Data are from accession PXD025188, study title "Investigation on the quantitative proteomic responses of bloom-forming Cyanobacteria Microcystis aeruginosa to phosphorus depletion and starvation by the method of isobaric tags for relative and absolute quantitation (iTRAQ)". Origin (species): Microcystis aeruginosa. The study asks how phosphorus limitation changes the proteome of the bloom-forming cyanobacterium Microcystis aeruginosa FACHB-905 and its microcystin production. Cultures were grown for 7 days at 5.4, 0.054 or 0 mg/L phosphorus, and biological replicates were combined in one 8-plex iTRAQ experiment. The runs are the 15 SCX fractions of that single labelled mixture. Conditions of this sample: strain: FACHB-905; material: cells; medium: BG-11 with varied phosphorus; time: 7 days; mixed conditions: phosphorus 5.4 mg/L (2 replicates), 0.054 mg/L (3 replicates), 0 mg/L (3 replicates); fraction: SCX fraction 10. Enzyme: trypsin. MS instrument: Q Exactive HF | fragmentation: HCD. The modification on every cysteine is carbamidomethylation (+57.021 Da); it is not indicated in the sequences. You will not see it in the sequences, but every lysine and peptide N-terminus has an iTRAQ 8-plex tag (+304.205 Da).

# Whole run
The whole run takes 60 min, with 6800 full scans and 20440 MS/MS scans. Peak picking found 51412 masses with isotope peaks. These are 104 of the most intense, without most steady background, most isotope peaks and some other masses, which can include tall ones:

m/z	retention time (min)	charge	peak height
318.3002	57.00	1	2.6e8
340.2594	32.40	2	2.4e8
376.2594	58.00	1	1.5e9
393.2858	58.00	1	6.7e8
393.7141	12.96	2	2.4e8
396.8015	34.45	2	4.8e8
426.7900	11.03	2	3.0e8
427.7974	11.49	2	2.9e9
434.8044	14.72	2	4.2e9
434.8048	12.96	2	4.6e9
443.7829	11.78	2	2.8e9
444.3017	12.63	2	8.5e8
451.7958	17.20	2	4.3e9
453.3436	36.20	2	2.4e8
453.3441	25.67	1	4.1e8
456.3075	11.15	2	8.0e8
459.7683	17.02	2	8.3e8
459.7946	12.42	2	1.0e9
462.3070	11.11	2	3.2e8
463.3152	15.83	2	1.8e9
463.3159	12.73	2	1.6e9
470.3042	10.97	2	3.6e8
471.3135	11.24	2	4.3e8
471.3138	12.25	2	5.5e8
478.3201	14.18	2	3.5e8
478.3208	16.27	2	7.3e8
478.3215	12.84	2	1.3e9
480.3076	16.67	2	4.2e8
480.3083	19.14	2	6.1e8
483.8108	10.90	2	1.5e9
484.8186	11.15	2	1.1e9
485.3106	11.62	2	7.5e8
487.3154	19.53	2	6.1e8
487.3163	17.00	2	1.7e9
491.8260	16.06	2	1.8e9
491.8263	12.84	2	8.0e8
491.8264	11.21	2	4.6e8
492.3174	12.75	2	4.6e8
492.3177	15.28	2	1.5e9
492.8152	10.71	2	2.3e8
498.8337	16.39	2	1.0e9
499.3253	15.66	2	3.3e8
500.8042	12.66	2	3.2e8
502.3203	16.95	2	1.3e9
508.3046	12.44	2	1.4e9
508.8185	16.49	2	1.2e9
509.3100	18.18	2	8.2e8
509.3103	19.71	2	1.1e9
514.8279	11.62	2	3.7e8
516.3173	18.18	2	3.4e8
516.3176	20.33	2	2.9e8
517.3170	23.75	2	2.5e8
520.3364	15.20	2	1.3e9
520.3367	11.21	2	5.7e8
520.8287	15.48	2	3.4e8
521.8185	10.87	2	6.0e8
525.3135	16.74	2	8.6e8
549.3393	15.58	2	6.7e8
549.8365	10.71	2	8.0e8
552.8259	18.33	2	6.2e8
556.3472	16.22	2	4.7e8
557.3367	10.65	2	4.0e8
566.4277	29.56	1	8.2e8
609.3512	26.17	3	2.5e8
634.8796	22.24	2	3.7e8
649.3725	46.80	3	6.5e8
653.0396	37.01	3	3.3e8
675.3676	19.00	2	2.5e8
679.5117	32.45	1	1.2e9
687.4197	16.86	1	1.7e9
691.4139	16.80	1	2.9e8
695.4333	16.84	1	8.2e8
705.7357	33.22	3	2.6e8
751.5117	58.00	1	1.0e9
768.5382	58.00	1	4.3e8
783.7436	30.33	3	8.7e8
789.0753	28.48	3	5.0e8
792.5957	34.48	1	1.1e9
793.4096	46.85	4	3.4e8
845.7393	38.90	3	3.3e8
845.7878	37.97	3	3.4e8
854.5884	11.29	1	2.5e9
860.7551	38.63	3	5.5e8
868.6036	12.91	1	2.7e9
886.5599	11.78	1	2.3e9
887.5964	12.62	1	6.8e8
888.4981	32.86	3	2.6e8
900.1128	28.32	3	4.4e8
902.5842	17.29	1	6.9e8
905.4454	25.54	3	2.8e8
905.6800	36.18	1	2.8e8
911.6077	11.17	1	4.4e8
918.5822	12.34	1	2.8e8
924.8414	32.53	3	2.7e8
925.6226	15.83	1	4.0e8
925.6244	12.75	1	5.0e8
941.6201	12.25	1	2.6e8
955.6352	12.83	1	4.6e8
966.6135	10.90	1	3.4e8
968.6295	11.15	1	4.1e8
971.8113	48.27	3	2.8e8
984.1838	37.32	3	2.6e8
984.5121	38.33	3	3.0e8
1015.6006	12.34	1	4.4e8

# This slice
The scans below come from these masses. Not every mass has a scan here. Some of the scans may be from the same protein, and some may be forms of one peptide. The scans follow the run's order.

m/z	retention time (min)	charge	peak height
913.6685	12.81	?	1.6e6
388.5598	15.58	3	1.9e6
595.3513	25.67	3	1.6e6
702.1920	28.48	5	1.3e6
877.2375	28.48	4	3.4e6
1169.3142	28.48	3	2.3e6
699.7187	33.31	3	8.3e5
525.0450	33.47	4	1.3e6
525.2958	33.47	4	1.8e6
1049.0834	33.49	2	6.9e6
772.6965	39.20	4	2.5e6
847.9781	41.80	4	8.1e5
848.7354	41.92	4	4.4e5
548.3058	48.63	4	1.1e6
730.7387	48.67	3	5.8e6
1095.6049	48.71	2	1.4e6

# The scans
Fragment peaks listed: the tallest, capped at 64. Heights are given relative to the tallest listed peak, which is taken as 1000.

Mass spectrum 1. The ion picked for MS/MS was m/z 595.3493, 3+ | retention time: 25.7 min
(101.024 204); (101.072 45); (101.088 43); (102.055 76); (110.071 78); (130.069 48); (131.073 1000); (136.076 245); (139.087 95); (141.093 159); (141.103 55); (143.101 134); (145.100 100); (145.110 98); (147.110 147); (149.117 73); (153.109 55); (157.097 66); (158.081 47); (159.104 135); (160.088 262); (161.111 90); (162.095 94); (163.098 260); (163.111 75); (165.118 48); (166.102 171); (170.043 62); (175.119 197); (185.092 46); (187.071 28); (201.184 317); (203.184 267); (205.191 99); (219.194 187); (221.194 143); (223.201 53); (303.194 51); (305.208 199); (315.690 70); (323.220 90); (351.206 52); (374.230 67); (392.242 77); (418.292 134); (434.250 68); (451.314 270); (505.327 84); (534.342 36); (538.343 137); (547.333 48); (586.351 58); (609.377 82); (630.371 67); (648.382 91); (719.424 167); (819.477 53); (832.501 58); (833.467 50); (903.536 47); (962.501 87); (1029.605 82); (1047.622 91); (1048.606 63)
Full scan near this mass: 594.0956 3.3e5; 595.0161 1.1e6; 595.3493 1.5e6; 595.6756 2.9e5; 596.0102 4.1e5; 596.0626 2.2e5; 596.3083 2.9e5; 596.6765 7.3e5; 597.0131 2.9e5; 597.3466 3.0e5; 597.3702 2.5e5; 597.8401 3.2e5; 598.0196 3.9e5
First choice: ITEQGEVLASK picked at isotope +1
How sure: 90%
Protein: Phosphoenolpyruvate carboxylase (ppc, B0JPY0)
Explained peaks: 102.055: imm. E, 305.208: cleaved tag, 418.292: b1+, 451.314: y1+, 538.343: y2+, 609.377: y3+, 630.371: b3-H2O+, 648.382: b3+, 833.467: b5+, 962.501: b6+

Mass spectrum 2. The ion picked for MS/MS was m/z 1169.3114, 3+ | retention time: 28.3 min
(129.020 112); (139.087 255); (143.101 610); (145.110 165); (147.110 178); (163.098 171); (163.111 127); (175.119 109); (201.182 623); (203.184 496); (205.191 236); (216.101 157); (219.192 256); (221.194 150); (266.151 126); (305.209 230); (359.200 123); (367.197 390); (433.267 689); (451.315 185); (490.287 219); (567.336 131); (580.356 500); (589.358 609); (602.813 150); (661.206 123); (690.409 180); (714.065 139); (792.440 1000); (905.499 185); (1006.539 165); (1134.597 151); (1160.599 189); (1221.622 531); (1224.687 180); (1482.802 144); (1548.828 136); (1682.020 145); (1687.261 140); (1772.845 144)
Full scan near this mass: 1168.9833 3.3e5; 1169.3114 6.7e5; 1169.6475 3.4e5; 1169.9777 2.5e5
First choice: QGVTTNTQSPSVTLAYGISAKPDEK picked at isotope +1
How sure: 90%
Protein: RND multidrug efflux transporter (MAE_36130, B0JNK5)
Explained peaks: 305.209: cleaved tag, 433.267: b1+, 451.315: y1+, 490.287: b2+, 580.356: y2+, 589.358: b3+, 690.409: b4+, 792.440: y4+, 905.499: b6+, 1006.539: b7+, 1134.597: b8+, 1221.622: b9+

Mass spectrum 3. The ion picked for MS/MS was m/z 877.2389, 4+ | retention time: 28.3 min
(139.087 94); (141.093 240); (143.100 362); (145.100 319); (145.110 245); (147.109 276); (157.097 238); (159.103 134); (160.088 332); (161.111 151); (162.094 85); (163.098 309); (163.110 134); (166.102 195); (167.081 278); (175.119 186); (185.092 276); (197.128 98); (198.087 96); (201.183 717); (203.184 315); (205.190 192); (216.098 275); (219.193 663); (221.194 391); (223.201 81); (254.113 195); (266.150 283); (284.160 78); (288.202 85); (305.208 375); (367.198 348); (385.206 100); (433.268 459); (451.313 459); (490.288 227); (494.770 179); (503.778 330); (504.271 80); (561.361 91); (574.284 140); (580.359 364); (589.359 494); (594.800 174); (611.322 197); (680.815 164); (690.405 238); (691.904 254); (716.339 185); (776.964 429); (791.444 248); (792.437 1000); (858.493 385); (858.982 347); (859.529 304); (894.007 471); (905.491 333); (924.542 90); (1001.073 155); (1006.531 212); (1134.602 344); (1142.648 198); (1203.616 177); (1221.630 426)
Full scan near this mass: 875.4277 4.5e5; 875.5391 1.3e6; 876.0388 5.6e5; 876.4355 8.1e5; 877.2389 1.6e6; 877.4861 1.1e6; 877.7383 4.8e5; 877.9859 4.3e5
First choice: QGVTTNTQSPSVTLAYGISAKPDEK picked at isotope +1
How sure: 99%
Protein: RND multidrug efflux transporter (MAE_36130, B0JNK5)
Explained peaks: 157.097: int. GV, 167.081: int. SP-H2O, 185.092: int. SP, 198.087: int. TN-H2O, 216.098: int. TN, 266.150: int. PSV-H2O, 284.160: int. PSV, 385.206: int. PSVT, 433.268: b1+, 451.313: y1+, 490.288: b2+, 561.361: a3+, 580.359: y2+, 589.359: b3+, 690.405: b4+, 691.904: y7++, 776.964: y9++, 791.444: b5+, 792.437: y4+, 858.493: y10++, 894.007: y11++, 905.491: b6+, 1001.073: y13++, 1006.531: b7+, 1134.602: b8+, 1142.648: y16++, 1203.616: b9-H2O+, 1221.630: b9+

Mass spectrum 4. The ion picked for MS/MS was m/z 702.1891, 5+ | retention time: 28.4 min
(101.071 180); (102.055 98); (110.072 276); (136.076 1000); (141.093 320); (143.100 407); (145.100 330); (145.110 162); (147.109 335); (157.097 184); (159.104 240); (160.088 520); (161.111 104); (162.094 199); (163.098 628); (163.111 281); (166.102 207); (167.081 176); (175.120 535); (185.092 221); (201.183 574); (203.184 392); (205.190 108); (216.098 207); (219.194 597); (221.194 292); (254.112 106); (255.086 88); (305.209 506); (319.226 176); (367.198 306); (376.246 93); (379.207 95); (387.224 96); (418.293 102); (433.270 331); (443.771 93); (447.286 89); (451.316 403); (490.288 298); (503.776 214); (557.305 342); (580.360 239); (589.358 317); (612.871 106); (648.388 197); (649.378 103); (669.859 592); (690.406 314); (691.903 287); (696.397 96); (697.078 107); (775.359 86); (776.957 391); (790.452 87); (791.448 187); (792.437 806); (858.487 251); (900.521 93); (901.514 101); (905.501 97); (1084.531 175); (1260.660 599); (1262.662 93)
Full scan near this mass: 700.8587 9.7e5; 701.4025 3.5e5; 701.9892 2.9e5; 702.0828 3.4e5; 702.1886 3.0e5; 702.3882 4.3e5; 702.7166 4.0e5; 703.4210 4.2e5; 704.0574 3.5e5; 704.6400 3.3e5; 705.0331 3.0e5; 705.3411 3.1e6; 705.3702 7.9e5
First choice: QGVTTNTQSPSVTLAYGISAKPDEK picked at isotope +2
How sure: 80%
Other candidates: QGVTTNTQ[Deamidated]SPSVTLAYGISAKPDEK picked at isotope +1, 20%
The extra dalton could be deamidation or an isotope peak.
Protein: RND multidrug efflux transporter (MAE_36130, B0JNK5)
Explained peaks, assuming the first: 101.071: imm. Q, 102.055: imm. E, 136.076: imm. Y, 305.209: cleaved tag, 433.270: b1+, 451.316: y1+, 490.288: b2+, 580.360: y2+, 589.358: b3+, 612.871: y5++, 648.388: y6++, 690.406: b4+, 691.903: y7++, 776.957: y9++, 791.448: b5+, 792.437: y4+, 858.487: y10++, 905.501: b6+

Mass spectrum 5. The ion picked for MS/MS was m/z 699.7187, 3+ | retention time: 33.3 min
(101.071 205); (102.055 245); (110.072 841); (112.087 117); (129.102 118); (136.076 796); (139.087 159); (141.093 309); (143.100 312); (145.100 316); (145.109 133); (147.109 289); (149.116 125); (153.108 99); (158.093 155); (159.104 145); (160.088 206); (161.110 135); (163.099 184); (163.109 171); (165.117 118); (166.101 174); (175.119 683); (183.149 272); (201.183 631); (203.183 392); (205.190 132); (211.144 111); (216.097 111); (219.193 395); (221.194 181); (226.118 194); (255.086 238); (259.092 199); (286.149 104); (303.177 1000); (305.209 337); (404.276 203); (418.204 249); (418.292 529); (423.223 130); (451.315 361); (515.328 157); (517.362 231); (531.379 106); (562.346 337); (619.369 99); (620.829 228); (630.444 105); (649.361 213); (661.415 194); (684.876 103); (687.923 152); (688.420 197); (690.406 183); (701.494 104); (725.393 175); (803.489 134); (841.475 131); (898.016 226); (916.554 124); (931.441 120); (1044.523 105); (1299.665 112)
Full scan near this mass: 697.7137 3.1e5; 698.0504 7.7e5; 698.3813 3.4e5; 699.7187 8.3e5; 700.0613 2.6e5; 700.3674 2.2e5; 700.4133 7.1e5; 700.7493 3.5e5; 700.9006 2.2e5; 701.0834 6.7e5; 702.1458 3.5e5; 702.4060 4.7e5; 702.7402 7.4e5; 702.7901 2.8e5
First choice: VSAGAILHIDEGDLVQR
How sure: 99%
Protein: DNA-directed RNA polymerase subunit beta' (rpoC2, B0JGK8)
Explained peaks: 101.071: imm. Q, 102.055: imm. E, 110.072: imm. H, 112.087: imm. R-NH3, 158.093: y1-NH3+, 175.119: y1+, 216.097: int. SAG, 286.149: y2-NH3+, 303.177: y2+, 305.209: cleaved tag, 404.276: b1+, 515.328: y4+, 562.346: b3+, 619.369: b4+, 690.406: b5+, 725.393: b12-H2O++, 803.489: b6+, 931.441: y8+, 1044.523: y9+

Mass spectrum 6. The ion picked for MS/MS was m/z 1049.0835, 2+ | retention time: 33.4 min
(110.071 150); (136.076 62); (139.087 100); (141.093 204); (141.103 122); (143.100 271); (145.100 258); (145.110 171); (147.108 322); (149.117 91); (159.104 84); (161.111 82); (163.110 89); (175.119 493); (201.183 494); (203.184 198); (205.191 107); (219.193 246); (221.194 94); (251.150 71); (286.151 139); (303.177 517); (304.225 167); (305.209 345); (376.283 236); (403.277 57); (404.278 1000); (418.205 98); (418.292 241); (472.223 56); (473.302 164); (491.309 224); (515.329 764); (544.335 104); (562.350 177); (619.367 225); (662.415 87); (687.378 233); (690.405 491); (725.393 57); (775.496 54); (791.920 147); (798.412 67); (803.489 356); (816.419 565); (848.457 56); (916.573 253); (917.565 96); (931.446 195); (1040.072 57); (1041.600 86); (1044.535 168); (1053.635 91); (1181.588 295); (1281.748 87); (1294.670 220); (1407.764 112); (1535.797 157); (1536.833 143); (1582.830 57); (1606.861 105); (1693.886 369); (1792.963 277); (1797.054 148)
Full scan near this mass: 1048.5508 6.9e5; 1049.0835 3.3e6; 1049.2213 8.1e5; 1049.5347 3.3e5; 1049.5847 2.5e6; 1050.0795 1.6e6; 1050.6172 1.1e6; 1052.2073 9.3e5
Same neutral mass as scan 5, at another charge and at about the same time. Recurring here: that scan's b4+, b5+, b6+, y1+, y2+, y4+, y8+ and y9+.
First choice: VSAGAILHIDEGDLVQR
How sure: 99%
Protein: DNA-directed RNA polymerase subunit beta' (rpoC2, B0JGK8)
Explained peaks: 110.071: imm. H, 175.119: y1+, 251.150: int. LH, 286.151: y2-NH3+, 303.177: y2+, 305.209: cleaved tag, 376.283: a1+, 404.278: b1+, 473.302: b2-H2O+, 491.309: b2+, 515.329: y4+, 544.335: b3-H2O+, 562.350: b3+, 619.367: b4+, 662.415: a5+, 687.378: y6+, 690.405: b5+, 725.393: b12-H2O++, 775.496: a6+, 791.920: b13++, 798.412: y7-H2O+, 803.489: b6+, 816.419: y7+, 848.457: b14++, 916.573: b7+, 931.446: y8+, 1040.072: parent-H2O++, 1044.535: y9+, 1053.635: b8+, 1181.588: y10+, 1281.748: b10+, 1294.670: y11+, 1407.764: y12+, 1535.797: y14+, 1582.830: b13+, 1606.861: y15+, 1693.886: y16+

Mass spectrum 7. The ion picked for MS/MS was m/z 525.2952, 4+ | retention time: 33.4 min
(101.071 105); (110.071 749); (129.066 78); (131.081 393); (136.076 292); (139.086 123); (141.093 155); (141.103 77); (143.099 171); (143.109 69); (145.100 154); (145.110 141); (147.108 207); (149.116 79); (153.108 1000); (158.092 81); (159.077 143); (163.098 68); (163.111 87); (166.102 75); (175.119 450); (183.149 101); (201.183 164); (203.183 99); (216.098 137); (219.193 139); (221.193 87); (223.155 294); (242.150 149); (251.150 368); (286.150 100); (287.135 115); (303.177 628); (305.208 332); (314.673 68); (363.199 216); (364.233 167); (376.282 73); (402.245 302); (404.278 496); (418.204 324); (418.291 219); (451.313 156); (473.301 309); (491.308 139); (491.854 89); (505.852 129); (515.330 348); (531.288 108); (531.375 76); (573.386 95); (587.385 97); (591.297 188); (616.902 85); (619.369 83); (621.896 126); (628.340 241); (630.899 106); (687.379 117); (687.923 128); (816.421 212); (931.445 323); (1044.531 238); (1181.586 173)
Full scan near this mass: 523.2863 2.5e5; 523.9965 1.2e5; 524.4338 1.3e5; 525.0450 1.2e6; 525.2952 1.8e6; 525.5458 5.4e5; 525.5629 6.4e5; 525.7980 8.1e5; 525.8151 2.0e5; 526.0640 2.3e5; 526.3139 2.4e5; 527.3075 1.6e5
First choice: VSAGAILHIDEGDLVQR picked at isotope +1
How sure: 99%
Protein: DNA-directed RNA polymerase subunit beta' (rpoC2, B0JGK8)
Explained peaks: 101.071: imm. Q, 110.071: imm. H, 158.092: y1-NH3+, 175.119: y1+, 216.098: int. SAG, 242.150: int. GAI, 286.150: y2-NH3+, 287.135: int. SAGA, 303.177: y2+, 364.233: int. ILH, 376.282: a1+, 402.245: y3+, 404.278: b1+, 473.301: b2-H2O+, 491.308: b2+, 515.330: y4+, 591.297: y10++, 619.369: b4+, 687.379: y6+, 816.421: y7+, 931.445: y8+, 1044.531: y9+, 1181.586: y10+

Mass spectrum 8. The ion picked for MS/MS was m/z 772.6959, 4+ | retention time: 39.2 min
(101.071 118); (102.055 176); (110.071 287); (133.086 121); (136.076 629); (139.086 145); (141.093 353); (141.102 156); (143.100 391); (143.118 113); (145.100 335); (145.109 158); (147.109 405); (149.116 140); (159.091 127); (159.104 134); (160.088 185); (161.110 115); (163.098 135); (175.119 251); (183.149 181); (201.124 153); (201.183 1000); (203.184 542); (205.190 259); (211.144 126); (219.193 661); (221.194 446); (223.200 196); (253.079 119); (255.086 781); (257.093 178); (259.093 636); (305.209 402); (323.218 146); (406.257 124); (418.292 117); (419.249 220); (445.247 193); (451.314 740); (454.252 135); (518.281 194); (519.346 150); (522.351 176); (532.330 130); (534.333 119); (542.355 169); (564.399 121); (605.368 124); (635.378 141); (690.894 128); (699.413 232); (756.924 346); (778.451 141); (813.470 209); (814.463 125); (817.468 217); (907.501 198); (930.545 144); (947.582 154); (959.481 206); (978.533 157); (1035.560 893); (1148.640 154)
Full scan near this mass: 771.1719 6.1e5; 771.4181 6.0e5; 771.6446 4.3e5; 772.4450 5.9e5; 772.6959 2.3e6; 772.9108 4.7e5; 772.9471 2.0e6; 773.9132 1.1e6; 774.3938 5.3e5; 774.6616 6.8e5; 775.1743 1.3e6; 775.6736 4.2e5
First choice: TLTGTEAGILSILN[Deamidated]QADKEAK picked at isotope +1
How sure: 85%
Protein: CRISPR-associated protein Csc2 (MAE_30710, B0JKV4)
Explained peaks: 101.071: imm. Q, 102.055: imm. E, 305.209: cleaved tag, 406.257: b1+, 451.314: y1+, 519.346: b2+, 522.351: y2+, 542.355: y4++, 635.378: y6++, 690.894: y7-NH3++, 699.413: y7++, 756.924: y8++, 778.451: b5+, 813.470: y9++, 907.501: b6+, 978.533: b7+, 1035.560: b8+, 1148.640: b9+

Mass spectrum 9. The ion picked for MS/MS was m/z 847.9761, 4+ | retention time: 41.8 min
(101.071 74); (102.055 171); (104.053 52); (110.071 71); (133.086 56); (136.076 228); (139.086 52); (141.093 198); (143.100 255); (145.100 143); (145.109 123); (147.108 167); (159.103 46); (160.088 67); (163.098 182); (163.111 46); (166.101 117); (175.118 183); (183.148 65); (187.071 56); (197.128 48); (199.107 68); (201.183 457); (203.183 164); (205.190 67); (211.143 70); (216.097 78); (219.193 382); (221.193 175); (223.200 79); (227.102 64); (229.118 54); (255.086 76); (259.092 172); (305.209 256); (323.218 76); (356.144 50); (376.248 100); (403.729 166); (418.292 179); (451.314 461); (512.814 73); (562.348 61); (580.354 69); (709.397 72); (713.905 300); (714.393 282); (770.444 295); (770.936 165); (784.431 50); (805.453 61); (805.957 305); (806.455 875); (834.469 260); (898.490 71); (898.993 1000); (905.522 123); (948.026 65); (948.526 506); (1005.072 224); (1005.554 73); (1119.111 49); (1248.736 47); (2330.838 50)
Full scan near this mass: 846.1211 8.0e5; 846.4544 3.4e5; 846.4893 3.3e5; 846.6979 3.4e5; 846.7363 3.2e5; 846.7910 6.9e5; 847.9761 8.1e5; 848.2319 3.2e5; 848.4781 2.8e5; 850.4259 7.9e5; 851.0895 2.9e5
First choice: ATKDVTSDLAGEVLFSQLVPEEK
How sure: 99%
Protein: DNA-directed RNA polymerase subunit beta' (rpoC2, B0JGK8)
Explained peaks: 101.071: imm. Q, 102.055: imm. E, 187.071: int. GE, 197.128: int. VP, 199.107: int. PE-CO, 216.097: int. SQ, 227.102: int. PE, 229.118: int. DL, 259.092: int. EE, 305.209: cleaved tag, 356.144: int. PEE, 376.248: b1+, 403.729: y4++, 451.314: y1+, 512.814: b4++, 562.348: b5++, 580.354: y2+, 709.397: y3+, 713.905: b8++, 770.444: b9++, 805.957: b10++, 806.455: y4+, 834.469: b11++, 898.993: b12++, 905.522: y5+, 948.526: b13++, 1005.072: b14++

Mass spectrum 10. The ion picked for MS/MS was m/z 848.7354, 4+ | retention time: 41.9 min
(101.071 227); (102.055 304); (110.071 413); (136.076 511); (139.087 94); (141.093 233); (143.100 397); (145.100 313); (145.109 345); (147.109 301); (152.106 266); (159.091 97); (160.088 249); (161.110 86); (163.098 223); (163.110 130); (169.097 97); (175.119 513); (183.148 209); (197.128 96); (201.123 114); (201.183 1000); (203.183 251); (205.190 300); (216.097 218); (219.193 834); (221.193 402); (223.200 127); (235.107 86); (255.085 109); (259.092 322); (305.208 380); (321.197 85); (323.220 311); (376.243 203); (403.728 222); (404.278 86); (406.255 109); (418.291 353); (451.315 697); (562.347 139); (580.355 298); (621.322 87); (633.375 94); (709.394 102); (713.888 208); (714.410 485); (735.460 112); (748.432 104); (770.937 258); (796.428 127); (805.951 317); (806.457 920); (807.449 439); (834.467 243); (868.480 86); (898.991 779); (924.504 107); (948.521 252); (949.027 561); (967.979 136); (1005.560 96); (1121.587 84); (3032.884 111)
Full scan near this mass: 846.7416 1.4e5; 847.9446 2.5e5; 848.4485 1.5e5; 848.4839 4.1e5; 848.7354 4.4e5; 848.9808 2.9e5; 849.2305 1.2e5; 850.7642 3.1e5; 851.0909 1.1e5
First choice: ATKDVTSDLAGEVLFSQLVPEEK picked at isotope +3
How sure: 90%
Protein: DNA-directed RNA polymerase subunit beta' (rpoC2, B0JGK8)
Explained peaks: 101.071: imm. Q, 102.055: imm. E, 305.208: cleaved tag, 376.243: b1+, 403.728: y4++, 451.315: y1+, 562.347: b5++, 580.355: y2+, 709.394: y3+, 713.888: b8++, 805.951: b10++, 806.457: y4+, 834.467: b11++, 898.991: b12++, 948.521: b13++, 949.027: b13++ isotope

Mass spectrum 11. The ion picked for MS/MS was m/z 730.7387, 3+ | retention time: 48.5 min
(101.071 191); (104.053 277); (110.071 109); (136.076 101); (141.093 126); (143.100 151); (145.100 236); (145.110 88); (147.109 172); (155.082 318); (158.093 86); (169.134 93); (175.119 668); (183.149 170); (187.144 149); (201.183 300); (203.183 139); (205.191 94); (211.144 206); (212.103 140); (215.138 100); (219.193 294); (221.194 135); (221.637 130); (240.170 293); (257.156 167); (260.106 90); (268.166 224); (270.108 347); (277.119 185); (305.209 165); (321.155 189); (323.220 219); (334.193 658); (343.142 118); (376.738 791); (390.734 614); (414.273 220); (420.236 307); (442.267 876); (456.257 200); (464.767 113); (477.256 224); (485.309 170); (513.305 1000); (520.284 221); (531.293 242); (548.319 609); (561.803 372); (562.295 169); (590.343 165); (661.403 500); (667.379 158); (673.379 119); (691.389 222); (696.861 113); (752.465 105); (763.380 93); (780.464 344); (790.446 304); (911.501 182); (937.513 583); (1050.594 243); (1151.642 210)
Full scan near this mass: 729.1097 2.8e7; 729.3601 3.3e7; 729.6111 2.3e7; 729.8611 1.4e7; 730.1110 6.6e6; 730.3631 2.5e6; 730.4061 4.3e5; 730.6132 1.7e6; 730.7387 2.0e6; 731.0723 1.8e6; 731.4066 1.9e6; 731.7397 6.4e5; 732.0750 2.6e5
First choice: HAPGIMQTLFELPLYR
How sure: 99%
Protein: Phosphoenolpyruvate carboxylase (ppc, B0JPY0)
Explained peaks: 101.071: imm. Q, 104.053: imm. M, 110.071: imm. H, 136.076: imm. Y, 155.082: int. PG, 158.093: y1-NH3+, 175.119: y1+, 183.149: int. LP-CO, 187.144: int. TL-CO, 211.144: int. LP, 215.138: int. TL, 221.637: b1++, 257.156: b2++, 260.106: int. MQ, 268.166: int. PGI, 277.119: int. FE, 305.209: cleaved tag, 321.155: y2-NH3+, 334.193: b4++, 390.734: b5++, 414.273: a1+, 442.267: b1+, 456.257: b6++, 485.309: a2+, 513.305: b2+, 520.284: b7++, 531.293: y4-NH3+, 548.319: y4+, 561.803: b8-H2O++, 562.295: b8-NH3++, 661.403: y5+, 667.379: b4+, 696.861: y11-H2O++, 752.465: a5+, 780.464: b5+, 790.446: y6+, 911.501: b6+, 937.513: y7+, 1050.594: y8+, 1151.642: y9+

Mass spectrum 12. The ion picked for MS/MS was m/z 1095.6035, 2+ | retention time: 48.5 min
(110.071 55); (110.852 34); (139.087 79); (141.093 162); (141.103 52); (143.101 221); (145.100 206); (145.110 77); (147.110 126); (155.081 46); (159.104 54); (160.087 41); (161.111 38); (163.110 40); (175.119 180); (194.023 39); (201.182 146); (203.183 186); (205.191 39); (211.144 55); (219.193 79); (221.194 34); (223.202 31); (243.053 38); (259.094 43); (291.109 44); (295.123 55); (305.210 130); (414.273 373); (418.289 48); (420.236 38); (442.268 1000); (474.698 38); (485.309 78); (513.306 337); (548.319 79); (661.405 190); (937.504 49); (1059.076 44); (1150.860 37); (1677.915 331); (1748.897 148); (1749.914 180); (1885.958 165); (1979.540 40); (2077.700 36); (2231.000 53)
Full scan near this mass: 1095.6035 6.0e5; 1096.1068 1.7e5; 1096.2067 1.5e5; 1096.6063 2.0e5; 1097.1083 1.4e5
Same neutral mass as scan 11, at another charge and at about the same time. The peaks in common include scan 11's b1+, b2+, y1+, y4+, y5+ and y7+.
First choice: HAPGIMQTLFELPLYR
How sure: 90%
Protein: Phosphoenolpyruvate carboxylase (ppc, B0JPY0)
Explained peaks: 110.071: imm. H, 155.081: int. PG, 175.119: y1+, 211.144: int. LP, 305.210: cleaved tag, 414.273: a1+, 442.268: b1+, 485.309: a2+, 513.306: b2+, 548.319: y4+, 661.405: y5+, 937.504: y7+, 1677.915: y14+

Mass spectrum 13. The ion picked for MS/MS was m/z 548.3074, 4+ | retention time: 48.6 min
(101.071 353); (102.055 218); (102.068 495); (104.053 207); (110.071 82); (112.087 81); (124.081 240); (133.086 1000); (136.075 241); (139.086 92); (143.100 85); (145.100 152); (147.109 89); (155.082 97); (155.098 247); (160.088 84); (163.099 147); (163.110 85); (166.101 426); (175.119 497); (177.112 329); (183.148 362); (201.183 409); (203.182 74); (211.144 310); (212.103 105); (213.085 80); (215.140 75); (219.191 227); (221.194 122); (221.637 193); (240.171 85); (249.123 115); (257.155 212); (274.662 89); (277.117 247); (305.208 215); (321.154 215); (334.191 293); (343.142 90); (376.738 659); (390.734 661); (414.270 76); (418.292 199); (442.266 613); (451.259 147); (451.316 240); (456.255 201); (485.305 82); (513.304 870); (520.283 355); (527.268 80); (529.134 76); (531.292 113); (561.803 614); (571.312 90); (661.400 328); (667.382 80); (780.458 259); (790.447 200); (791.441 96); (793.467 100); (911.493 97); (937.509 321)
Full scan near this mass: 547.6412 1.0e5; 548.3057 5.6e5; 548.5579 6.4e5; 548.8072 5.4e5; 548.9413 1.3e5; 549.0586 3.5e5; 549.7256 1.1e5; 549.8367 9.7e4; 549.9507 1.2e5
Same neutral mass as scan 11, at another charge and at about the same time. Recurring here: scan 11's b5++, b6+, b6++, b7++, y1+, y5+, y6+ and y7+.
First choice: HAPGIMQTLFELPLYR
How sure: 99%
Protein: Phosphoenolpyruvate carboxylase (ppc, B0JPY0)
Explained peaks: 101.071: imm. Q, 102.055: imm. E, 104.053: imm. M, 110.071: imm. H, 112.087: imm. R-NH3, 136.075: imm. Y, 155.082: int. PG, 175.119: y1+, 183.148: int. LP-CO, 211.144: int. LP, 221.637: b1++, 249.123: int. FE-CO, 257.155: b2++, 274.662: y4++, 277.117: int. FE, 305.208: cleaved tag, 321.154: y2-NH3+, 334.191: b4++, 390.734: b5++, 414.270: a1+, 442.266: b1+, 451.259: y3+, 456.255: b6++, 485.305: a2+, 513.304: b2+, 520.283: b7++, 531.292: y4-NH3+, 561.803: b8-H2O++, 661.400: y5+, 667.382: b4+, 780.458: b5+, 790.447: y6+, 911.493: b6+, 937.509: y7+

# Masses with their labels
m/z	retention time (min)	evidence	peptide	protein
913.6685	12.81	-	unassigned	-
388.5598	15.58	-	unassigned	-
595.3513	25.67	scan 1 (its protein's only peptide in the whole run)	ITEQGEVLASK picked at isotope +1	ppc (rests on one peptide)
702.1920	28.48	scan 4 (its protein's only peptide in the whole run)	QGVTTNTQSPSVTLAYGISAKPDEK picked at isotope +2 (uncertain)	RND multidrug efflux transporter (B0JNK5) (rests on one peptide)
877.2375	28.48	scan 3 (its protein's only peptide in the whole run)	QGVTTNTQSPSVTLAYGISAKPDEK picked at isotope +1	RND multidrug efflux transporter (B0JNK5) (rests on one peptide)
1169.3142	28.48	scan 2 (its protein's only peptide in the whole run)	QGVTTNTQSPSVTLAYGISAKPDEK picked at isotope +1	RND multidrug efflux transporter (B0JNK5) (rests on one peptide)
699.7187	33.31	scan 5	VSAGAILHIDEGDLVQR	rpoC2
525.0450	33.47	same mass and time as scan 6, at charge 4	VSAGAILHIDEGDLVQR	rpoC2
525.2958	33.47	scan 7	VSAGAILHIDEGDLVQR picked at isotope +1	rpoC2
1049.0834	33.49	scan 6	VSAGAILHIDEGDLVQR	rpoC2
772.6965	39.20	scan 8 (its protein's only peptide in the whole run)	TLTGTEAGILSILN[Deamidated]QADKEAK picked at isotope +1	CRISPR-associated protein Csc2 (B0JKV4) (rests on one peptide)
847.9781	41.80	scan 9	ATKDVTSDLAGEVLFSQLVPEEK	rpoC2
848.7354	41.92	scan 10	ATKDVTSDLAGEVLFSQLVPEEK picked at isotope +3	rpoC2
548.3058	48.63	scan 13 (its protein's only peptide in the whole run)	HAPGIMQTLFELPLYR	ppc (rests on one peptide)
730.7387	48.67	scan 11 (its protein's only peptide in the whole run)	HAPGIMQTLFELPLYR	ppc (rests on one peptide)
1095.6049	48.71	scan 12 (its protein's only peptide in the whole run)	HAPGIMQTLFELPLYR	ppc (rests on one peptide)

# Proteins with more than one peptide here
- Scans 1, 11, 12 and 13: 2 peptides of Phosphoenolpyruvate carboxylase (ppc, B0JPY0). These scans cover residues 608-623 and 729-739 of its 1018 residues.
- Scans 5, 6, 7, 9 and 10: 2 peptides of DNA-directed RNA polymerase subunit beta' (rpoC2, B0JGK8). These scans cover residues 432-454 and 945-961 of its 1334 residues.